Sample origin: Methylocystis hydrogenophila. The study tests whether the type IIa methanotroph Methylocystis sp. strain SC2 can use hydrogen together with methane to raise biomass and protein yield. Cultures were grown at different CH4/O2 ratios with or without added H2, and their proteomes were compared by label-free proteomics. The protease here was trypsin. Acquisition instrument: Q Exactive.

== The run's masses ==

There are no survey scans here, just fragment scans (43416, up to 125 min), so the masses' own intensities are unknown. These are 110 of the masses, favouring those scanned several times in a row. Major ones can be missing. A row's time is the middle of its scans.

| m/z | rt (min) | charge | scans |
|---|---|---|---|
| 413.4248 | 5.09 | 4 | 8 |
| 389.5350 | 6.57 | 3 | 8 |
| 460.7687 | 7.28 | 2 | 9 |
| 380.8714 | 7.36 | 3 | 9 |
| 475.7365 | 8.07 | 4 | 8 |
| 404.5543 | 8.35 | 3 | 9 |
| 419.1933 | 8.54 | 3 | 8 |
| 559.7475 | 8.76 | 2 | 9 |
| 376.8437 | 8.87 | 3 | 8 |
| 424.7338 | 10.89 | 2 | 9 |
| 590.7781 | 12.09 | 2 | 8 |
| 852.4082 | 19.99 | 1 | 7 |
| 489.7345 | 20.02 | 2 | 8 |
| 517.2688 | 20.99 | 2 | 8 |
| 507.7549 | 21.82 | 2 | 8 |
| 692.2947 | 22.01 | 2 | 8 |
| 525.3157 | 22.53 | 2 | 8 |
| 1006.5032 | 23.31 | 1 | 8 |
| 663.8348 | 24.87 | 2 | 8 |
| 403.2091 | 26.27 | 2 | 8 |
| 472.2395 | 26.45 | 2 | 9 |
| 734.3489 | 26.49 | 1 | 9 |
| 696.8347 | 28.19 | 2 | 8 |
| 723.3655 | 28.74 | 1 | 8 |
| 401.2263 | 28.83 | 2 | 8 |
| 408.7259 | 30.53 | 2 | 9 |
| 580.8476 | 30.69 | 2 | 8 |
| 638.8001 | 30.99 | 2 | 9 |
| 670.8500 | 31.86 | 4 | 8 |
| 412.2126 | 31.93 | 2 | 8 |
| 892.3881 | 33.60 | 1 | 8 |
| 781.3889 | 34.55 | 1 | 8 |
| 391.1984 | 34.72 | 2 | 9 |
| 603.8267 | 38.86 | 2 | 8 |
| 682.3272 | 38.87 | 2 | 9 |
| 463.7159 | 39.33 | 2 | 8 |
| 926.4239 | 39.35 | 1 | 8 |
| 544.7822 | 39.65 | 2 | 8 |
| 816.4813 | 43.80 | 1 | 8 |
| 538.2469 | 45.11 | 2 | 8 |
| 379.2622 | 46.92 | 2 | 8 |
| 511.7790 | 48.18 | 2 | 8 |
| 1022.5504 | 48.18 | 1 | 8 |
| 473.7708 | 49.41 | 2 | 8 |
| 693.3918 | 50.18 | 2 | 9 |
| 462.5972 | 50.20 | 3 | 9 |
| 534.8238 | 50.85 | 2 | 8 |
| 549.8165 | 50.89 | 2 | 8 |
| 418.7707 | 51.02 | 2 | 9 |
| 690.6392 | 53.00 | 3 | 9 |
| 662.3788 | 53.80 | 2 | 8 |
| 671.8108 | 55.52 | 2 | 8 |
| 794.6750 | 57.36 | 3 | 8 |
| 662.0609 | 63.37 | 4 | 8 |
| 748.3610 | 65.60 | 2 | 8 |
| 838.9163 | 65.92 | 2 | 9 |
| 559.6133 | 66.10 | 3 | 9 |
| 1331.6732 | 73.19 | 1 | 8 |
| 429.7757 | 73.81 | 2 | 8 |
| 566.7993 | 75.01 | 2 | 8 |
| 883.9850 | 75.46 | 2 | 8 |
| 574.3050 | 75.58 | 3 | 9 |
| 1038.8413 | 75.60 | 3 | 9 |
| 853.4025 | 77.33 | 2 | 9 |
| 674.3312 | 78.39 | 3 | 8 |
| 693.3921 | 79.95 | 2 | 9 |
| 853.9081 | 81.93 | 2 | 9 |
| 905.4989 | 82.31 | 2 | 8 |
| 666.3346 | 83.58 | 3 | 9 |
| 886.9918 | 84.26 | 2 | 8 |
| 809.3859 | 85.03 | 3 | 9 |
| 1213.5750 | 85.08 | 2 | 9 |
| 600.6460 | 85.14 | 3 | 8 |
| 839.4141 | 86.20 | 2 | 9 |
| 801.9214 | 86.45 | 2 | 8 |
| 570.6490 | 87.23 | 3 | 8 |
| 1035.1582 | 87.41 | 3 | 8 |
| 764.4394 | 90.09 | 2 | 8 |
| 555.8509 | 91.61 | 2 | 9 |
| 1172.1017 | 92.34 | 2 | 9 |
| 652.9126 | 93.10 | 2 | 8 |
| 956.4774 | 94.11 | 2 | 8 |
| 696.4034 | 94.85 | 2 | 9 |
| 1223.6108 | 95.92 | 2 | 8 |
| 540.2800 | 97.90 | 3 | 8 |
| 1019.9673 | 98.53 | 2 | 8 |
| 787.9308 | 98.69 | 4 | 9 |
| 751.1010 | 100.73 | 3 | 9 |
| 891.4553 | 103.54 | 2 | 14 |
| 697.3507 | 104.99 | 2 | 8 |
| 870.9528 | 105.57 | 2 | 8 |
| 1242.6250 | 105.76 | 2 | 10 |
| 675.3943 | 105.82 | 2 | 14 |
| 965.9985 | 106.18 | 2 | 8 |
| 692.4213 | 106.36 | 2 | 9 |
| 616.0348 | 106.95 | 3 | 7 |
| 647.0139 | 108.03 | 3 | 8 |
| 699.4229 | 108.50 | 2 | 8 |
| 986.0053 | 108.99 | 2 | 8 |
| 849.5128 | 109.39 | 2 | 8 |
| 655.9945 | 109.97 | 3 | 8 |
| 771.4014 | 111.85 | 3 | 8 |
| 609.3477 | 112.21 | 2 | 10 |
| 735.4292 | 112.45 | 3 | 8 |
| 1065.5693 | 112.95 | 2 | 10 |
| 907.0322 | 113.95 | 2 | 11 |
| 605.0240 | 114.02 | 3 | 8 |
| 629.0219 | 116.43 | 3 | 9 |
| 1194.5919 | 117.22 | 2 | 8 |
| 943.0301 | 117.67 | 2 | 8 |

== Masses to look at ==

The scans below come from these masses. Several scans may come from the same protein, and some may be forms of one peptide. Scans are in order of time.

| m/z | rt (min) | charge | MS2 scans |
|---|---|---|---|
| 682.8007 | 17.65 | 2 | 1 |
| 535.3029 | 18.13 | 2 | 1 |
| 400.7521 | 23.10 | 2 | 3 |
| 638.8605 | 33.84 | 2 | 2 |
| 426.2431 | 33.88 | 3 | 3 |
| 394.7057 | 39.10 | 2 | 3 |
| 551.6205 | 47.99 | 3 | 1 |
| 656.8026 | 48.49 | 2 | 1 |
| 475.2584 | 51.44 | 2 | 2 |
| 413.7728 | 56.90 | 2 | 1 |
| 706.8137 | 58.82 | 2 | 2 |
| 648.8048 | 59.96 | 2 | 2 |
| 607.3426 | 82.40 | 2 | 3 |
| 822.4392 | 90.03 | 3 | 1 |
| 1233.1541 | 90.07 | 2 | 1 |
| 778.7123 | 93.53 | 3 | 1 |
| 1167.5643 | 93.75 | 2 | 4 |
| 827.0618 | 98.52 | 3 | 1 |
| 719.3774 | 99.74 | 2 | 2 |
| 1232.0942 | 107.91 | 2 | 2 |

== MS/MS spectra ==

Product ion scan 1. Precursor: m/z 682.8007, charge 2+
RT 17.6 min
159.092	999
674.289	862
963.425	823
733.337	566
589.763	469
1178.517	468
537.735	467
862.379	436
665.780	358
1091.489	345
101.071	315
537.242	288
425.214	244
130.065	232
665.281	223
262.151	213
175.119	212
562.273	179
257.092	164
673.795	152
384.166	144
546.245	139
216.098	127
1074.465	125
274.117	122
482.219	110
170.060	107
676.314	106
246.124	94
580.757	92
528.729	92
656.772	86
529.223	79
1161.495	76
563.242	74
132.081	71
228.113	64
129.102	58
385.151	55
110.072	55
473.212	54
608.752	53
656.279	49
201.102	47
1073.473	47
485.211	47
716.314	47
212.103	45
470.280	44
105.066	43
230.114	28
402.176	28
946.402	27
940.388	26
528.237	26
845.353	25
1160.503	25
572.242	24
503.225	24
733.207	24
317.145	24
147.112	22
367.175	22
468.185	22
Interpretation: WSQTEGNHYSR
Confidence: 0.99
Not ruled out: none close
From: TonB-dependent receptor (EHO51_01055, A0A3G8M1A0, Methylocystis rosea)
Labelled peaks:
101.071 imm Q
110.072 imm H
159.092 imm W
175.119 y1
212.103 internal QT-18
216.098 internal SQ
230.114 internal QT
246.124 a2
262.151 y2
274.117 b2
317.145 internal SQT
367.175 y6(2+)
384.166 b3-18
385.151 b3-17
402.176 b3
425.214 y3
473.212 y8-18(2+)
482.219 y8(2+)
485.211 b4-18
503.225 b4
537.242 y9-18(2+)
537.735 y9-17(2+)
546.245 y9(2+)
562.273 y4
580.757 y10-18(2+)
589.763 y10(2+)
673.795 parent-18(2+)
674.289 parent-17(2+)
676.314 y5
716.314 y6-17
733.337 y6
845.353 y7-17
862.379 y7
940.388 b8
946.402 y8-17
963.425 y8
1073.473 y9-18
1074.465 y9-17
1091.489 y9
1160.503 y10-18
1161.495 y10-17
1178.517 y10

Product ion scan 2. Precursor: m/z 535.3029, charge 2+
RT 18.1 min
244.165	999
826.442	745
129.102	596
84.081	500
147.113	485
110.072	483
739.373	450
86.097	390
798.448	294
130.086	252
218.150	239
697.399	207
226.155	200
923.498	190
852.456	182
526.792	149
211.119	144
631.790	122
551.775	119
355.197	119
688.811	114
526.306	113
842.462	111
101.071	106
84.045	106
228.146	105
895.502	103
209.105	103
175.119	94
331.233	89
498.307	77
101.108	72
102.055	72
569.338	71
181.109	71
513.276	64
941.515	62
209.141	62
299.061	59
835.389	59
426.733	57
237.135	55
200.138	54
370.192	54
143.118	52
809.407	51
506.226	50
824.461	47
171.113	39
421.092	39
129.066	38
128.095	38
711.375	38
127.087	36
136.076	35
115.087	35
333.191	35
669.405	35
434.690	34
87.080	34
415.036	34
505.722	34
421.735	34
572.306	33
Interpretation: ARPTSPELAK
Confidence: 0.99
Not ruled out: none close
From: Transposase (F7D13_09600, A0ABX6EHZ7, Methylocystis rosea)
Labelled peaks:
84.045 imm E-18
84.081 imm K-17
86.097 imm L/I
101.108 imm K
102.055 imm E
129.102 y1-18
130.086 y1-17
147.113 y1
200.138 y2-18
211.119 b2-17
218.150 y2
228.146 b2
331.233 y3
370.192 b7(2+)
421.735 y8(2+)
426.733 b8(2+)
513.276 b5
526.792 parent-17(2+)
711.375 a7
739.373 b7
824.461 a8
842.462 y8
852.456 b8
895.502 a9
923.498 b9

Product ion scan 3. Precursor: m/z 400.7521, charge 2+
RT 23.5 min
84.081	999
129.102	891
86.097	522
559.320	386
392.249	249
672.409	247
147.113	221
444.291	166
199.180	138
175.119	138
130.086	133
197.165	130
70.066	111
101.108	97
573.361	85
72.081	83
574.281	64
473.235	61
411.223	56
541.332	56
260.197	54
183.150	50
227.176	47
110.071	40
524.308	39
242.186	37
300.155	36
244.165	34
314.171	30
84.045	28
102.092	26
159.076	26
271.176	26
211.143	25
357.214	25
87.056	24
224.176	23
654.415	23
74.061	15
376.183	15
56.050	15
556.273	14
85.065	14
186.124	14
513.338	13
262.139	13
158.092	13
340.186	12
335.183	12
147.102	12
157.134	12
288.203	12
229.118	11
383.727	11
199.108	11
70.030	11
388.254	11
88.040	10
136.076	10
Interpretation: KIN(deam)GVLR
Confidence: 0.90
Not ruled out: KIN(deam)GVIR 0.10
The sequence fits with Ile and with Leu.
From: TonB-dependent receptor (EHO51_01055, A0A3G8M1A0, Methylocystis rosea)
Labelled peaks under the best match:
72.081 imm V
84.081 imm K-17
86.097 imm L/I
101.108 a1
158.092 y1-17
175.119 y1
199.108 b4-17(2+)
224.176 b2-18
242.186 b2
271.176 y2-17
288.203 y2
340.186 b3-17
357.214 b3
444.291 y4
559.320 y5
672.409 y6

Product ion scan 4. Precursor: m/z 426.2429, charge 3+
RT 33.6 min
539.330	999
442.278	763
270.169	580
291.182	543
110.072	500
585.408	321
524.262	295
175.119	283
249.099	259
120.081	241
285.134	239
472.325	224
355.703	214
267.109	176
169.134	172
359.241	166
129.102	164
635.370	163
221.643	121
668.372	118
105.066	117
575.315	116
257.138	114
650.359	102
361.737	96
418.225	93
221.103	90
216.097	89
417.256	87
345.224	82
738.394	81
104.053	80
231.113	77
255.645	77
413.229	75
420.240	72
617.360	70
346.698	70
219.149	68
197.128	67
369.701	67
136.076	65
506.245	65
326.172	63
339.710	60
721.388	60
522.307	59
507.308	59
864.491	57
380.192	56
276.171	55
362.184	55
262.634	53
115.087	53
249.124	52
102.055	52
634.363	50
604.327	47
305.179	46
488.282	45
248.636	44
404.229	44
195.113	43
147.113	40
Interpretation: HFKPVEPPAVR
Confidence: 0.99
Not ruled out: none close
From: TonB-dependent receptor (EHO51_01055, A0A3G8M1A0, Methylocystis rosea)
Labelled peaks:
102.055 imm E
110.072 imm H
120.081 imm F
169.134 internal PV-28
175.119 y1
195.113 internal PP
197.128 internal PV
221.643 y4(2+)
255.645 b4(2+)
257.138 a2
270.169 y5(2+)
276.171 internal FK
285.134 b2
305.179 b5(2+)
326.172 internal PVE
345.224 y3
369.701 b6(2+)
413.229 b3
418.225 b7(2+)
420.240 parent-18(3+)
442.278 y4
488.282 y9-17(2+)
522.307 y5-17
539.330 y5
650.359 y6-18
668.372 y6
738.394 b6
864.491 y8

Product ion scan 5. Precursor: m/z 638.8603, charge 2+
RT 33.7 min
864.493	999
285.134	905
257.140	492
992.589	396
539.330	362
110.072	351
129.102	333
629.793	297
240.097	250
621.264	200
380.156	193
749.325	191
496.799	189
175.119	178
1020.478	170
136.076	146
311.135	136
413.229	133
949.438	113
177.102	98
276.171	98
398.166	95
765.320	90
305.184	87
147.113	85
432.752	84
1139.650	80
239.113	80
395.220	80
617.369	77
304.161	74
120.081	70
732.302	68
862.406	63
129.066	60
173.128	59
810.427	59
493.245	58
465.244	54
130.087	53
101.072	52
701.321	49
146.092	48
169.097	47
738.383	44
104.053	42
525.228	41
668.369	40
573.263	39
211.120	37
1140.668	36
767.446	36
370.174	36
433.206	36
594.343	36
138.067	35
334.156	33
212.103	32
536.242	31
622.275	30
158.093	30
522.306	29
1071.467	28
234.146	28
The same neutral mass as scan 4, in a different charge state and at about the same time. Shared peaks include that scan's b2, b3, b5(2+), b6, y1, y5, y6 and y8.
Interpretation: HFKPVEPPAVR
Confidence: 0.99
Not ruled out: none close
From: TonB-dependent receptor (EHO51_01055, A0A3G8M1A0, Methylocystis rosea)
Labelled peaks:
110.072 imm H
120.081 imm F
158.093 y1-17
169.097 internal PA
175.119 y1
257.140 a2
276.171 internal FK
285.134 b2
305.184 b5(2+)
395.220 b3-18
413.229 b3
432.752 y8(2+)
496.799 y9(2+)
522.306 y5-17
539.330 y5
668.369 y6
738.383 b6
767.446 y7
864.493 y8
992.589 y9
1139.650 y10

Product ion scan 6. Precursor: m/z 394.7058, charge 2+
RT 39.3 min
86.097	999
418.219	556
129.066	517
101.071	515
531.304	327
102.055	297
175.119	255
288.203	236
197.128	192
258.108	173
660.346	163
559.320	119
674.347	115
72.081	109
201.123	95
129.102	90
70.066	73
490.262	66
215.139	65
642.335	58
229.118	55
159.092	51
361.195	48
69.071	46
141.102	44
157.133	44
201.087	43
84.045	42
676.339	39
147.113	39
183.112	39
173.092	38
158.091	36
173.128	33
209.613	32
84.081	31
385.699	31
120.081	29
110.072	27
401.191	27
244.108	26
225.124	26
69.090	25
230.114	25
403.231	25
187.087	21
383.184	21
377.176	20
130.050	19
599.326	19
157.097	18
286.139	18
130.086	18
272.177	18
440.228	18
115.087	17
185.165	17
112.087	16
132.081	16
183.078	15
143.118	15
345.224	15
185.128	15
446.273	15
Interpretation: GAEIGWR
Confidence: 0.98
Not ruled out: none close
From: TonB-dependent receptor (EHO51_01055, A0A3G8M1A0, Methylocystis rosea)
Labelled peaks:
84.045 imm E-18
86.097 imm L/I
101.071 a2
102.055 imm E
112.087 imm R-17
129.066 b2
158.091 y1-17
159.092 imm W
173.092 internal AE-28
175.119 y1
183.078 internal AE-18
201.087 internal AE
230.114 a3
244.108 internal GW
258.108 b3
361.195 y2
385.699 parent-18(2+)
401.191 y3-17
418.219 y3
531.304 y4
642.335 y5-18
660.346 y5

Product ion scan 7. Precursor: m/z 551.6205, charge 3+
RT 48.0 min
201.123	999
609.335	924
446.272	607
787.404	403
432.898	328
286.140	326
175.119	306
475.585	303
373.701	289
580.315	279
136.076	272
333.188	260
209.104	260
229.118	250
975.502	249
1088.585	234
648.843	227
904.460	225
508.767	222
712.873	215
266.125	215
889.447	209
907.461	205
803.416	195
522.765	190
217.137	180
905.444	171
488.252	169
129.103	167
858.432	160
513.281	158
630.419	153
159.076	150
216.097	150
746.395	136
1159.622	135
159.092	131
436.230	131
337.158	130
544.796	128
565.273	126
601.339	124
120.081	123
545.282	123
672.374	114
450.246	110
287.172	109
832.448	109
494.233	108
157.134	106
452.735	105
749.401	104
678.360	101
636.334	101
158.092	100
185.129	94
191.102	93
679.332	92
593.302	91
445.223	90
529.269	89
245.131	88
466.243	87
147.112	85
Interpretation: DLGAHALATGHYISAR
Confidence: 0.99
Not ruled out: none close
From: tRNA-specific 2-thiouridylase MnmA (mnmA, A0A3G8M2I4, Methylocystis rosea)
Labelled peaks:
136.076 imm Y
157.134 internal AL-28
158.092 y1-17
159.076 internal TG
175.119 y1
185.129 internal AL
201.123 a2
209.104 internal AH
229.118 b2
266.125 internal GAH
286.140 b3
333.188 y3
373.701 y6(2+)
446.272 y4
452.735 y8(2+)
466.243 a5
475.585 y14(3+)
488.252 y9(2+)
494.233 b5
513.281 y15(3+)
522.765 b11(2+)
544.796 y10(2+)
565.273 b6
580.315 y11(2+)
609.335 y5
648.843 y12(2+)
678.360 b7
712.873 y14(2+)
746.395 y6
749.401 b8
803.416 y7
889.447 b10-18
904.460 y8
907.461 b10
975.502 y9
1088.585 y10
1159.622 y11

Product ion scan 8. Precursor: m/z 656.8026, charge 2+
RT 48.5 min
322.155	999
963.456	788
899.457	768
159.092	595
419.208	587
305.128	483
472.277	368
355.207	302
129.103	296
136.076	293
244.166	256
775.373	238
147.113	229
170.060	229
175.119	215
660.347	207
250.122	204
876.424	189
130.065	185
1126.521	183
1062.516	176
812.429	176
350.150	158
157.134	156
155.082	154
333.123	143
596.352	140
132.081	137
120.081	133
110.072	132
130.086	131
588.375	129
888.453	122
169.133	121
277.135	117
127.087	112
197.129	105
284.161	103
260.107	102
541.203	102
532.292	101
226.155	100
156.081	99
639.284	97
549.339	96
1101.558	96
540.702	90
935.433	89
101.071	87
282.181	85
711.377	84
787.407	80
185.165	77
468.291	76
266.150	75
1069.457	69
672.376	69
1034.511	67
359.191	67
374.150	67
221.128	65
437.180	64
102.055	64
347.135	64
Interpretation: WYSTDQIPM(ox)R
Confidence: 0.99
Not ruled out: none close
From: TonB-dependent receptor (EHO51_01055, A0A3G8M1A0, Methylocystis rosea)
Labelled peaks:
101.071 imm Q
136.076 imm Y
159.092 imm W
175.119 y1
305.128 y2-17
322.155 y2
350.150 b2
355.207 y3-64
419.208 y3
437.180 b3
468.291 y4-64
532.292 y4
596.352 y5-64
660.347 y5
711.377 y6-64
775.373 y6
812.429 y7-64
876.424 y7
899.457 y8-64
963.456 y8
1062.516 y9-64
1126.521 y9

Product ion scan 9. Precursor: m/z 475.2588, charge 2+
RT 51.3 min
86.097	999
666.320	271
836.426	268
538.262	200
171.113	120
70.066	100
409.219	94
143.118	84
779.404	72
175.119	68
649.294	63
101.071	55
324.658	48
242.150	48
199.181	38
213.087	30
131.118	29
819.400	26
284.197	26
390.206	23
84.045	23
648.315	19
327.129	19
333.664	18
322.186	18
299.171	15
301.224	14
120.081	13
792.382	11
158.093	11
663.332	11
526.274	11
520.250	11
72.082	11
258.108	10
Interpretation: LGLQESFR
Confidence: 0.99
Not ruled out: none close
From: TonB-dependent receptor (EHO51_01055, A0A3G8M1A0, Methylocystis rosea)
Labelled peaks:
84.045 imm E-18
86.097 imm L/I
101.071 imm Q
120.081 imm F
143.118 a2
158.093 y1-17
171.113 b2
175.119 y1
242.150 internal LQ
258.108 internal QE
284.197 b3
299.171 internal GLQ
322.186 y2
324.658 y5-18(2+)
333.664 y5(2+)
390.206 y6(2+)
409.219 y3
520.250 y4-18
538.262 y4
648.315 y5-18
649.294 y5-17
666.320 y5
779.404 y6
819.400 y7-17
836.426 y7

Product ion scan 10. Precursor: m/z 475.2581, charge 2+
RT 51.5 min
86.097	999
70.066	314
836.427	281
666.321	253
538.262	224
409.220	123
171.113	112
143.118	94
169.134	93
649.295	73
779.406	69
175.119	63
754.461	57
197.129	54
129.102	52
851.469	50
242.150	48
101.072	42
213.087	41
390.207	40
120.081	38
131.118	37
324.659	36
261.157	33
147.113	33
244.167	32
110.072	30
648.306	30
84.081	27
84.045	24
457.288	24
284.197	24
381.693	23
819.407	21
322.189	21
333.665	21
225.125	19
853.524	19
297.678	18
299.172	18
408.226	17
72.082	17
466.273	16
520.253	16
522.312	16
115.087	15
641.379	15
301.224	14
The same precursor as scan 9 and at about the same time. Recurring here: scan 9's y2, y3, y4, y5, y5(2+), y6, y6(2+) and y7.
Interpretation: LGLQESFR
Confidence: 0.99
Not ruled out: none close
From: TonB-dependent receptor (EHO51_01055, A0A3G8M1A0, Methylocystis rosea)
Labelled peaks:
84.045 imm E-18
86.097 imm L/I
101.072 imm Q
120.081 imm F
143.118 a2
171.113 b2
175.119 y1
242.150 internal LQ
284.197 b3
299.172 internal GLQ
322.189 y2
324.659 y5-18(2+)
333.665 y5(2+)
381.693 y6-17(2+)
390.207 y6(2+)
409.220 y3
520.253 y4-18
538.262 y4
648.306 y5-18
649.295 y5-17
666.321 y5
779.406 y6
819.407 y7-17
836.427 y7

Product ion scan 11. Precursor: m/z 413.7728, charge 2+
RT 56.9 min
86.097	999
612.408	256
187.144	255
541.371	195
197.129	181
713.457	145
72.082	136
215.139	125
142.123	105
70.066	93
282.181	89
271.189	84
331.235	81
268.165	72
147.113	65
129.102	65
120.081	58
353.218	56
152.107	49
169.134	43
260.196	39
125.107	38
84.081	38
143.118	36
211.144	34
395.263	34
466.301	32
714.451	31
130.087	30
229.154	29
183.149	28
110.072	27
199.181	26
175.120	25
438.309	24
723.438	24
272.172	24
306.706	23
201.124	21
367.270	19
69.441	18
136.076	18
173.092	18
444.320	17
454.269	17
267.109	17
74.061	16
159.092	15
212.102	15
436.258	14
Interpretation: LTAPIALK
Confidence: 0.99
Not ruled out: none close
From: YdcF family protein (F7D13_14665, A0ABX6EK72, Methylocystis rosea)
Labelled peaks:
70.066 imm P
74.061 imm T
84.081 imm K-17
86.097 imm L/I
129.102 y1-18
130.087 y1-17
147.113 y1
173.092 internal TA
183.149 internal PI-28
187.144 a2
197.129 b2-18
211.144 internal PI
215.139 b2
260.196 y2
268.165 b3-18
271.189 y5(2+)
282.181 internal API
306.706 y6(2+)
331.235 y3
353.218 internal APIA
395.263 internal PIAL
444.320 y4
541.371 y5
612.408 y6
713.457 y7

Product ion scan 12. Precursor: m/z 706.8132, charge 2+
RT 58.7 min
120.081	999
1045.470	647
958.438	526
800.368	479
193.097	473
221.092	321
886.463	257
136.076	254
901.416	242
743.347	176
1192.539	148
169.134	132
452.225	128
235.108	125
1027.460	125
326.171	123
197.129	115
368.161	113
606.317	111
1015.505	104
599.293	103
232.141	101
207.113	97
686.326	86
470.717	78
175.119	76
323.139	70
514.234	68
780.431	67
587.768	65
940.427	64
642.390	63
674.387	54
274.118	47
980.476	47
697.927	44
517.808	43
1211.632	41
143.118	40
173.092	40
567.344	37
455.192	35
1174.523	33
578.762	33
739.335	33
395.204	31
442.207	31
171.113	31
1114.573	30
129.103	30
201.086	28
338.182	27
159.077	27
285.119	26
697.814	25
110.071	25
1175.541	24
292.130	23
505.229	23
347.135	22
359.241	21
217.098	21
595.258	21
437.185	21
Interpretation: GYFSGTGGSFGYGR
Confidence: 0.99
Not ruled out: none close
From: TonB-dependent receptor (EHO51_01055, A0A3G8M1A0, Methylocystis rosea)
Labelled peaks:
120.081 imm F
136.076 imm Y
159.077 internal GT
175.119 y1
193.097 a2
207.113 internal FS-28
217.098 internal FS-18
221.092 b2
232.141 y2
235.108 internal FS
274.118 internal FSG-18
292.130 internal FSG
368.161 b3
395.204 y3
437.185 b4-18
442.207 y9-18(2+)
452.225 y4
455.192 b4
470.717 y10-18(2+)
514.234 y11-18(2+)
587.768 y12-18(2+)
599.293 y5
686.326 y6
697.814 parent-18(2+)
743.347 y7
800.368 y8
901.416 y9
940.427 y10-18
958.438 y10
1027.460 y11-18
1045.470 y11
1174.523 y12-18
1192.539 y12

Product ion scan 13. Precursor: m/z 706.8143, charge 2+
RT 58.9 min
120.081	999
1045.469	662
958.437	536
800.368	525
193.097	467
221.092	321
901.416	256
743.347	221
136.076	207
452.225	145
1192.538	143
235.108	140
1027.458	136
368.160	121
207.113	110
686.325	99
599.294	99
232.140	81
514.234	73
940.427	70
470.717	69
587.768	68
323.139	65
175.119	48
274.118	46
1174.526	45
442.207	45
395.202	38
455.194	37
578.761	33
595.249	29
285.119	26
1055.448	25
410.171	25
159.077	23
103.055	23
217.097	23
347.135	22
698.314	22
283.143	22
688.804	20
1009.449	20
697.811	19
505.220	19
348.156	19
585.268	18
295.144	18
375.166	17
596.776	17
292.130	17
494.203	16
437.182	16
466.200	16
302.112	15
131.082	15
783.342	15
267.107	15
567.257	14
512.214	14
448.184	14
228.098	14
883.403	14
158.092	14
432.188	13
The same precursor as scan 12 and at about the same time. Shared peaks include that scan's y5, y6, y7, y8, y9, y10, y11 and y12.
Interpretation: GYFSGTGGSFGYGR
Confidence: 0.99
Not ruled out: none close
From: TonB-dependent receptor (EHO51_01055, A0A3G8M1A0, Methylocystis rosea)
Labelled peaks:
120.081 imm F
131.082 internal GT-28
136.076 imm Y
158.092 y1-17
159.077 internal GT
175.119 y1
193.097 a2
207.113 internal FS-28
217.097 internal FS-18
221.092 b2
232.140 y2
235.108 internal FS
274.118 internal FSG-18
292.130 internal FSG
368.160 b3
395.202 y3
437.182 b4-18
442.207 y9-18(2+)
452.225 y4
455.194 b4
470.717 y10-18(2+)
494.203 b5-18
512.214 b5
514.234 y11-18(2+)
587.768 y12-18(2+)
595.249 b6-18
596.776 y12(2+)
599.294 y5
686.325 y6
697.811 parent-18(2+)
698.314 parent-18(2+)+i
743.347 y7
783.342 y8-17
800.368 y8
883.403 y9-18
901.416 y9
940.427 y10-18
958.437 y10
1027.458 y11-18
1045.469 y11
1174.526 y12-18
1192.538 y12

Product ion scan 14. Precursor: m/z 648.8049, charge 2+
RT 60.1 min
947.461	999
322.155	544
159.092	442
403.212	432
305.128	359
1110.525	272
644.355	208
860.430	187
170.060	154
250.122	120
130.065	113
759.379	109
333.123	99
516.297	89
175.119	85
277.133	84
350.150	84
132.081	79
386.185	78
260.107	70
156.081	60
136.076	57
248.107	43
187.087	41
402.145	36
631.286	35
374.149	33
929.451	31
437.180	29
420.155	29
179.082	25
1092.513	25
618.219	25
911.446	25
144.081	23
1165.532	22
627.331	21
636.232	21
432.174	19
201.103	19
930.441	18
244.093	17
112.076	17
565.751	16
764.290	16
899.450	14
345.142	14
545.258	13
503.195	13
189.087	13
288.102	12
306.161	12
Compared with scan 8, the neutral mass is about 16.00 Da lighter. Shared peaks include scan 8's b2, b3 and y1. Shifted by that mass: that scan's y2 to 306.161, y3 to 403.212, y4 to 516.297, y5 to 644.355, y6 to 759.379.
Interpretation: WYSTDQIPMR
Confidence: 0.99
Not ruled out: none close
From: TonB-dependent receptor (EHO51_01055, A0A3G8M1A0, Methylocystis rosea)
Labelled peaks:
136.076 imm Y
159.092 imm W
175.119 y1
189.087 internal ST
244.093 internal DQ
306.161 y2
322.155 a2
345.142 internal TDQ
350.150 b2
386.185 y3-17
403.212 y3
432.174 internal STDQ
437.180 b3
516.297 y4
627.331 y5-17
644.355 y5
759.379 y6
764.290 b6-17
860.430 y7
929.451 y8-18
930.441 y8-17
947.461 y8
1092.513 y9-18
1110.525 y9

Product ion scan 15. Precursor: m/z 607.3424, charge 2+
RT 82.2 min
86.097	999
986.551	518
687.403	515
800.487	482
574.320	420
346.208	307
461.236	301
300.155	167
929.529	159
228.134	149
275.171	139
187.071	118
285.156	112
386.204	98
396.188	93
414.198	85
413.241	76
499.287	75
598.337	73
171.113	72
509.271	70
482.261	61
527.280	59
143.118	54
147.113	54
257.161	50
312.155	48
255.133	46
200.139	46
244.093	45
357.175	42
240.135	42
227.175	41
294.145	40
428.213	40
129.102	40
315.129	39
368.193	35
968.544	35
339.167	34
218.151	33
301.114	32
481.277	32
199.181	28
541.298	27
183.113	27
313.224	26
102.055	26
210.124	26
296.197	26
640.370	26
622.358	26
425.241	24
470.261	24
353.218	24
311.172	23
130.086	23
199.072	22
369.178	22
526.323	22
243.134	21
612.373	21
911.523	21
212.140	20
Interpretation: no reliable match

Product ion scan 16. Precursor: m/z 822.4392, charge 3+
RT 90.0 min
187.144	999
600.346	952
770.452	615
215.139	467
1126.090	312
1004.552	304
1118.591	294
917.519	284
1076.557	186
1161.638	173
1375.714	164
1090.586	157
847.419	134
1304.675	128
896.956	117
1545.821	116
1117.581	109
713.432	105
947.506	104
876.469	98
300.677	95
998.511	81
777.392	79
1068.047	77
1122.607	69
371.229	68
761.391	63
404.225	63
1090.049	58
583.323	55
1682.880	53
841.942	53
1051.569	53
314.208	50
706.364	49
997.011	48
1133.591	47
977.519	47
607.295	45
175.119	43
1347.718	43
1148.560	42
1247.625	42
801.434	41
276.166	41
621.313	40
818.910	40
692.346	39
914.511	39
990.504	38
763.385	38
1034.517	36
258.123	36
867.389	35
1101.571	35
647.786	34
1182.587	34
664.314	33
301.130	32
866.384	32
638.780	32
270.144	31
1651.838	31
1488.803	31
Interpretation: TIVGVNAQHGIAWNSFGLPVQTR
Confidence: 0.99
Not ruled out: none close
From: TonB-dependent receptor (EHO51_01055, A0A3G8M1A0, Methylocystis rosea)
Labelled peaks:
175.119 y1
187.144 a2
215.139 b2
258.123 internal AW
276.166 y2
300.677 y5(2+)
301.130 internal WN
314.208 b3
371.229 b4
404.225 y3
583.323 y5-17
600.346 y5
713.432 y6
770.452 y7
841.942 y15(2+)
917.519 y8
977.519 b10
998.511 y18(2+)
1004.552 y9
1068.047 y20-17(2+)
1076.557 y20(2+)
1101.571 y10-17
1117.581 y21-17(2+)
1118.591 y10
1126.090 y21(2+)
1161.638 b12
1304.675 y11
1347.718 b13
1375.714 y12
1488.803 y13
1545.821 y14
1682.880 y15
Likely co-fragmented peptide: TSVGESLVGDGNEVAHIDLIMGPR [z=3] - y7 801.434, y8 914.511, y9 1051.569, y10 1122.607

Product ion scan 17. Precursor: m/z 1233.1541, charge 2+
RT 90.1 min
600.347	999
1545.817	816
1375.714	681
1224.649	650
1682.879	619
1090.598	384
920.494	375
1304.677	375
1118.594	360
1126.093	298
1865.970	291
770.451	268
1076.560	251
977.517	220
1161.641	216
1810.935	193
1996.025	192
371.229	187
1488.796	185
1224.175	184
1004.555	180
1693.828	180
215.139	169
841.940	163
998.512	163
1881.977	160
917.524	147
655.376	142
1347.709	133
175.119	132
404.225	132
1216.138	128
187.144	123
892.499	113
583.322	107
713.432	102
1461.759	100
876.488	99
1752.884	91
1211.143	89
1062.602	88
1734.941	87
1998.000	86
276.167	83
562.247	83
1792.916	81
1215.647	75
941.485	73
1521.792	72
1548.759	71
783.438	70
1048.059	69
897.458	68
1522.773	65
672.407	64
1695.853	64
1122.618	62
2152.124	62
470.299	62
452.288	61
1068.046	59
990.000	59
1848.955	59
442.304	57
The same neutral mass as scan 16, in a different charge state and at about the same time. The peaks in common include scan 16's y12, y13, y14, y15, y15(2+), y18(2+), y20(2+) and y21(2+).
Interpretation: TIVGVNAQHGIAWNSFGLPVQTR
Confidence: 0.99
Not ruled out: none close
From: TonB-dependent receptor (EHO51_01055, A0A3G8M1A0, Methylocystis rosea)
Labelled peaks:
175.119 y1
187.144 a2
215.139 b2
276.167 y2
371.229 b4
404.225 y3
442.304 a5
452.288 b5-18
470.299 b5
583.322 y5-17
600.347 y5
655.376 b7
713.432 y6
770.451 y7
783.438 b8
841.940 y15(2+)
892.499 a9
897.458 y16-17(2+)
917.524 y8
920.494 b9
941.485 y17(2+)
977.517 b10
990.000 y18-17(2+)
998.512 y18(2+)
1004.555 y9
1062.602 a11
1068.046 y20-17(2+)
1076.560 y20(2+)
1090.598 b11
1118.594 y10
1126.093 y21(2+)
1161.641 b12
1224.649 parent-17(2+)
1304.677 y11
1347.709 b13
1375.714 y12
1461.759 b14
1488.796 y13
1545.817 y14
1682.879 y15
1695.853 b16
1752.884 b17
1792.916 y16-18
1810.935 y16
1848.955 b18-17
1865.970 b18
1881.977 y17
1996.025 y18
2152.124 y20

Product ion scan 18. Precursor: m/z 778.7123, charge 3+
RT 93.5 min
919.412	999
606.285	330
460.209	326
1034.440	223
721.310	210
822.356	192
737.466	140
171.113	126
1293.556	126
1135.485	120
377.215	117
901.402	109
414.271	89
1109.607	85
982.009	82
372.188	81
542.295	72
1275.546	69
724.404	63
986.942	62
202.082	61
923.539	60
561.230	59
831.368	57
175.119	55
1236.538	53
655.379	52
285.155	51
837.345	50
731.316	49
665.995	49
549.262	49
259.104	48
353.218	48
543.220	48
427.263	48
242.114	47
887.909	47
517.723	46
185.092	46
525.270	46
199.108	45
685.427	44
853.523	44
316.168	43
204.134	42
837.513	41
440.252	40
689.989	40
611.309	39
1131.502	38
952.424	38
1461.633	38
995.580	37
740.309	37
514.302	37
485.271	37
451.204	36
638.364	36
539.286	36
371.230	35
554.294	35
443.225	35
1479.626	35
Interpretation: AVNSGLLSLWGTTDPTDGGDTTR
Confidence: 0.99
Not ruled out: none close
From: TonB-dependent receptor (EHO51_01055, A0A3G8M1A0, Methylocystis rosea)
Labelled peaks:
171.113 b2
175.119 y1
199.108 internal PT
202.082 internal NS
259.104 internal NSG
285.155 b3
371.230 internal SGLL
372.188 b4
377.215 y3
451.204 y9-18(2+)
460.209 y9(2+)
514.302 a6
517.723 y10(2+)
525.270 b6-17
542.295 b6
549.262 y5
606.285 y6
655.379 b7
721.310 y7
724.404 b8-18
731.316 y14-18(2+)
822.356 y8
831.368 y16-18(2+)
887.909 y17-18(2+)
901.402 y9-18
919.412 y9
1034.440 y10
1135.485 y11
1236.538 y12
1275.546 y13-18
1293.556 y13
1461.633 y14-18
1479.626 y14

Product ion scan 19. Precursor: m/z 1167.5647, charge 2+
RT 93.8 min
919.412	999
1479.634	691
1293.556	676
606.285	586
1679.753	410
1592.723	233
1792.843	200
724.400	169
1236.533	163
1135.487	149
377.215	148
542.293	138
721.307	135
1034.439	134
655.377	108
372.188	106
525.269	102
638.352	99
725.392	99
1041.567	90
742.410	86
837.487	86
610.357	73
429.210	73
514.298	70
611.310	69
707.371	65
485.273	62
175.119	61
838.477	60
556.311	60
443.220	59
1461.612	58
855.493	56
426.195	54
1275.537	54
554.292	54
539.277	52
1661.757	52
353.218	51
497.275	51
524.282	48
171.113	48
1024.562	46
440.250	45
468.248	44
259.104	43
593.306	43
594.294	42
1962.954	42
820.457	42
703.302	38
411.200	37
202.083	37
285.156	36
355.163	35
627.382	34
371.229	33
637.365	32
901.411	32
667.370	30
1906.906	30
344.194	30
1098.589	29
Same neutral mass as scan 18, in a different charge state and at about the same time. Recurring here: scan 18's y6, y7, y9, y10, y11, y12, y13 and y14.
Interpretation: AVNSGLLSLWGTTDPTDGGDTTR
Confidence: 0.99
Not ruled out: none close
From: TonB-dependent receptor (EHO51_01055, A0A3G8M1A0, Methylocystis rosea)
Labelled peaks:
171.113 b2
175.119 y1
202.083 internal NS
259.104 internal NSG
285.156 b3
344.194 a4
355.163 b4-17
371.229 internal SGLL
372.188 b4
377.215 y3
411.200 b5-18
429.210 b5
514.298 a6
524.282 b6-18
525.269 b6-17
542.293 b6
606.285 y6
627.382 a7
637.365 b7-18
638.352 b7-17
655.377 b7
703.302 y7-18
721.307 y7
724.400 b8-18
742.410 b8
837.487 b9-18
855.493 b9
919.412 y9
1034.439 y10
1041.567 b10
1098.589 b11
1135.487 y11
1236.533 y12
1275.537 y13-18
1293.556 y13
1461.612 y14-18
1479.634 y14
1592.723 y15
1679.753 y16
1792.843 y17
1962.954 y19

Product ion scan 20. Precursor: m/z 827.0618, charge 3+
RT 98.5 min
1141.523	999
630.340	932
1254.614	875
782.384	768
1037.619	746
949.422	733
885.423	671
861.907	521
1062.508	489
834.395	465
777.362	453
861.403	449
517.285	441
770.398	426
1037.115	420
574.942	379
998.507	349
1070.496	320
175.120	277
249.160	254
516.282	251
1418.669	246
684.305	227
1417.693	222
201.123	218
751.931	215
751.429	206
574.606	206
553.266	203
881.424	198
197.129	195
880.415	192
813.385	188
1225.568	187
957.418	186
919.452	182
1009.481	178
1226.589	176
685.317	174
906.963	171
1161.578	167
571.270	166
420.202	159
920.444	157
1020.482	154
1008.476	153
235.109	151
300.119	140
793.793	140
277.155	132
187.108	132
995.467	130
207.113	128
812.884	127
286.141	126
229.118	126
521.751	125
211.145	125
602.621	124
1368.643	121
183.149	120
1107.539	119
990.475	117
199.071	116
Interpretation: GFNLDHGTDLALYLDGM(ox)PLNMR
Confidence: 0.99
Not ruled out: none close
From: TonB-dependent receptor (EHO51_01055, A0A3G8M1A0, Methylocystis rosea)
Labelled peaks:
175.120 y1
286.141 internal LDG
420.202 y3
571.270 b11(2+)
630.340 y5
684.305 b6
770.398 y7-64
777.362 y6
834.395 y7
861.403 y15-17(2+)
861.907 y15-17(2+)+i
885.423 y8-64
949.422 y8
957.418 b9
998.507 y9-64
1062.508 y9
1070.496 b10
1141.523 b11
1161.578 y10-64
1225.568 y10
1254.614 b12
1417.693 b13

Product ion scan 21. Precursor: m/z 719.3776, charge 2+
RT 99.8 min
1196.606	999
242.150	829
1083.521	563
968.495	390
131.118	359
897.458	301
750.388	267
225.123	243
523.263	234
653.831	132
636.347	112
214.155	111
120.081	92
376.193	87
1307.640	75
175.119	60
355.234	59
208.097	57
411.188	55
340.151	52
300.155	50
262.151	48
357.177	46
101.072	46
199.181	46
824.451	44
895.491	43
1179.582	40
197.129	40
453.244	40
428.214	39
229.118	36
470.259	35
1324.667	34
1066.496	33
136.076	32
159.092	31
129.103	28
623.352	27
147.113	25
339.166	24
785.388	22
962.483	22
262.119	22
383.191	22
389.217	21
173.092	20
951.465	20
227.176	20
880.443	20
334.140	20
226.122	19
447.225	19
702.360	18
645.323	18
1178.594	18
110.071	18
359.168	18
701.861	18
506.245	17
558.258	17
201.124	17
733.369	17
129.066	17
Interpretation: IQLDAFNIFNSR
Confidence: 0.99
Not ruled out: none close
From: TonB-dependent receptor (EHO51_01055, A0A3G8M1A0, Methylocystis rosea)
Labelled peaks:
101.072 imm Q
120.081 imm F
175.119 y1
201.124 internal LD-28
214.155 a2
225.123 b2-17
229.118 internal LD
242.150 b2
262.119 internal FN
262.151 y2
300.155 internal LDA
334.140 internal DAF
355.234 b3
357.177 internal QLD
359.168 y3-17
376.193 y3
428.214 internal QLDA
447.225 internal LDAF
470.259 b4
523.263 y4
636.347 y5
653.831 y11-18(2+)
733.369 y6-17
750.388 y6
785.388 b7-17
897.458 y7
951.465 y8-17
968.495 y8
1066.496 y9-17
1083.521 y9
1178.594 y10-18
1179.582 y10-17
1196.606 y10
1307.640 y11-17
1324.667 y11

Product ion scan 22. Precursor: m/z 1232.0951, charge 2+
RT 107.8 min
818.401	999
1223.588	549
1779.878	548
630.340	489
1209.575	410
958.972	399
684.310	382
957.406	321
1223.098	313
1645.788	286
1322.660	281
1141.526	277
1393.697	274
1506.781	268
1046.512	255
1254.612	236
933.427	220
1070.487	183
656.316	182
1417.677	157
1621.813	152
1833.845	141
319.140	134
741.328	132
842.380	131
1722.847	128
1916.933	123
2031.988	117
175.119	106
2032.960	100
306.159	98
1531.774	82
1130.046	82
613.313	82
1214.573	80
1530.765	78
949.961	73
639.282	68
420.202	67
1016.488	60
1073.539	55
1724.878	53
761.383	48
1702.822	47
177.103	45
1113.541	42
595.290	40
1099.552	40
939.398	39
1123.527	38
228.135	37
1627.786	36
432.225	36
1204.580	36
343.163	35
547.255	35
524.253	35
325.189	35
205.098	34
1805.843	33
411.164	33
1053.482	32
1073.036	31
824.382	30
Relative to scan 20, this peptide measures about 15.99 Da lighter. Recurring here: that scan's b9, b10, b11, b12, b13, y1, y3 and y5. Shifted by that mass: that scan's y6 to 761.383, y7 to 818.401, y8 to 933.427, y9 to 1046.512, y10 to 1209.575.
Interpretation: GFNLDHGTDLALYLDGMPLNMR
Confidence: 0.99
Not ruled out: none close
From: TonB-dependent receptor (EHO51_01055, A0A3G8M1A0, Methylocystis rosea)
Labelled peaks:
175.119 y1
177.103 a2
205.098 b2
228.135 internal NL
306.159 y2
319.140 b3
325.189 internal PLN
343.163 internal NLD
411.164 internal DHGT
420.202 y3
432.225 b4
547.255 b5
613.313 y5-17
630.340 y5
656.316 a6
684.310 b6
741.328 b7
761.383 y6
818.401 y7
842.380 b8
933.427 y8
939.398 b9-18
949.961 y17-18(2+)
957.406 b9
958.972 y17(2+)
1016.488 y18(2+)
1046.512 y9
1070.487 b10
1073.036 y19(2+)
1073.539 y19(2+)+i
1123.527 b11-18
1130.046 y20(2+)
1141.526 b11
1209.575 y10
1223.098 parent-18(2+)
1223.588 parent-17(2+)
1254.612 b12
1322.660 y11
1393.697 y12
1417.677 b13
1506.781 y13
1530.765 b14
1531.774 b14+i
1621.813 y14
1627.786 b15-18
1645.788 b15
1702.822 b16
1722.847 y15
1779.878 y16
1805.843 a17
1833.845 b17
1916.933 y17

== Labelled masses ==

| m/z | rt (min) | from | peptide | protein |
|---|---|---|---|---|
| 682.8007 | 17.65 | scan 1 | WSQTEGNHYSR | TonB-dependent receptor (A0A3G8M1A0) |
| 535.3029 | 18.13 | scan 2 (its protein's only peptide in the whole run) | ARPTSPELAK | Transposase (A0ABX6EHZ7) (rests on one peptide) |
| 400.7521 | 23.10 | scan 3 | KIN(deam)GVLR | TonB-dependent receptor (A0A3G8M1A0) |
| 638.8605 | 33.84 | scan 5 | HFKPVEPPAVR | TonB-dependent receptor (A0A3G8M1A0) |
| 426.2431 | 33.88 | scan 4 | HFKPVEPPAVR | TonB-dependent receptor (A0A3G8M1A0) |
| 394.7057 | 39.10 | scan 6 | GAEIGWR | TonB-dependent receptor (A0A3G8M1A0) |
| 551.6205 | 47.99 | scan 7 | DLGAHALATGHYISAR | mnmA |
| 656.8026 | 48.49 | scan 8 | WYSTDQIPM(ox)R | TonB-dependent receptor (A0A3G8M1A0) |
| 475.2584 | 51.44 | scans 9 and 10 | LGLQESFR | TonB-dependent receptor (A0A3G8M1A0) |
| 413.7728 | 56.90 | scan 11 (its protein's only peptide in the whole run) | LTAPIALK | YdcF family protein (A0ABX6EK72) (rests on one peptide) |
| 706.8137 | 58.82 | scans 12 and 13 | GYFSGTGGSFGYGR | TonB-dependent receptor (A0A3G8M1A0) |
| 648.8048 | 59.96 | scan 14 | WYSTDQIPMR | TonB-dependent receptor (A0A3G8M1A0) |
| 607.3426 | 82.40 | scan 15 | no label | - |
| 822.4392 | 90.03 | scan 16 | TIVGVNAQHGIAWNSFGLPVQTR | TonB-dependent receptor (A0A3G8M1A0) |
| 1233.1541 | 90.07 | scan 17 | TIVGVNAQHGIAWNSFGLPVQTR | TonB-dependent receptor (A0A3G8M1A0) |
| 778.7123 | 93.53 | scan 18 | AVNSGLLSLWGTTDPTDGGDTTR | TonB-dependent receptor (A0A3G8M1A0) |
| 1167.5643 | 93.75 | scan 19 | AVNSGLLSLWGTTDPTDGGDTTR | TonB-dependent receptor (A0A3G8M1A0) |
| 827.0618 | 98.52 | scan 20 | GFNLDHGTDLALYLDGM(ox)PLNMR | TonB-dependent receptor (A0A3G8M1A0) |
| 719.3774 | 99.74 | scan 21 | IQLDAFNIFNSR | TonB-dependent receptor (A0A3G8M1A0) |
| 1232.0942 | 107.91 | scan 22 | GFNLDHGTDLALYLDGMPLNMR | TonB-dependent receptor (A0A3G8M1A0) |

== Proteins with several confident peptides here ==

- Scans 1, 3, 4, 5, 6, 8, 9, 10, 12, 13, 14, 16, 17, 18, 19, 20, 21 and 22: 11 peptides of TonB-dependent receptor (EHO51_01055, A0A3G8M1A0, Methylocystis rosea). These scans cover residues 129-150, 203-216, 252-258, 279-311, 318-328, 364-386, 398-405, 554-560, 723-734 and 773-783 of its 807 residues.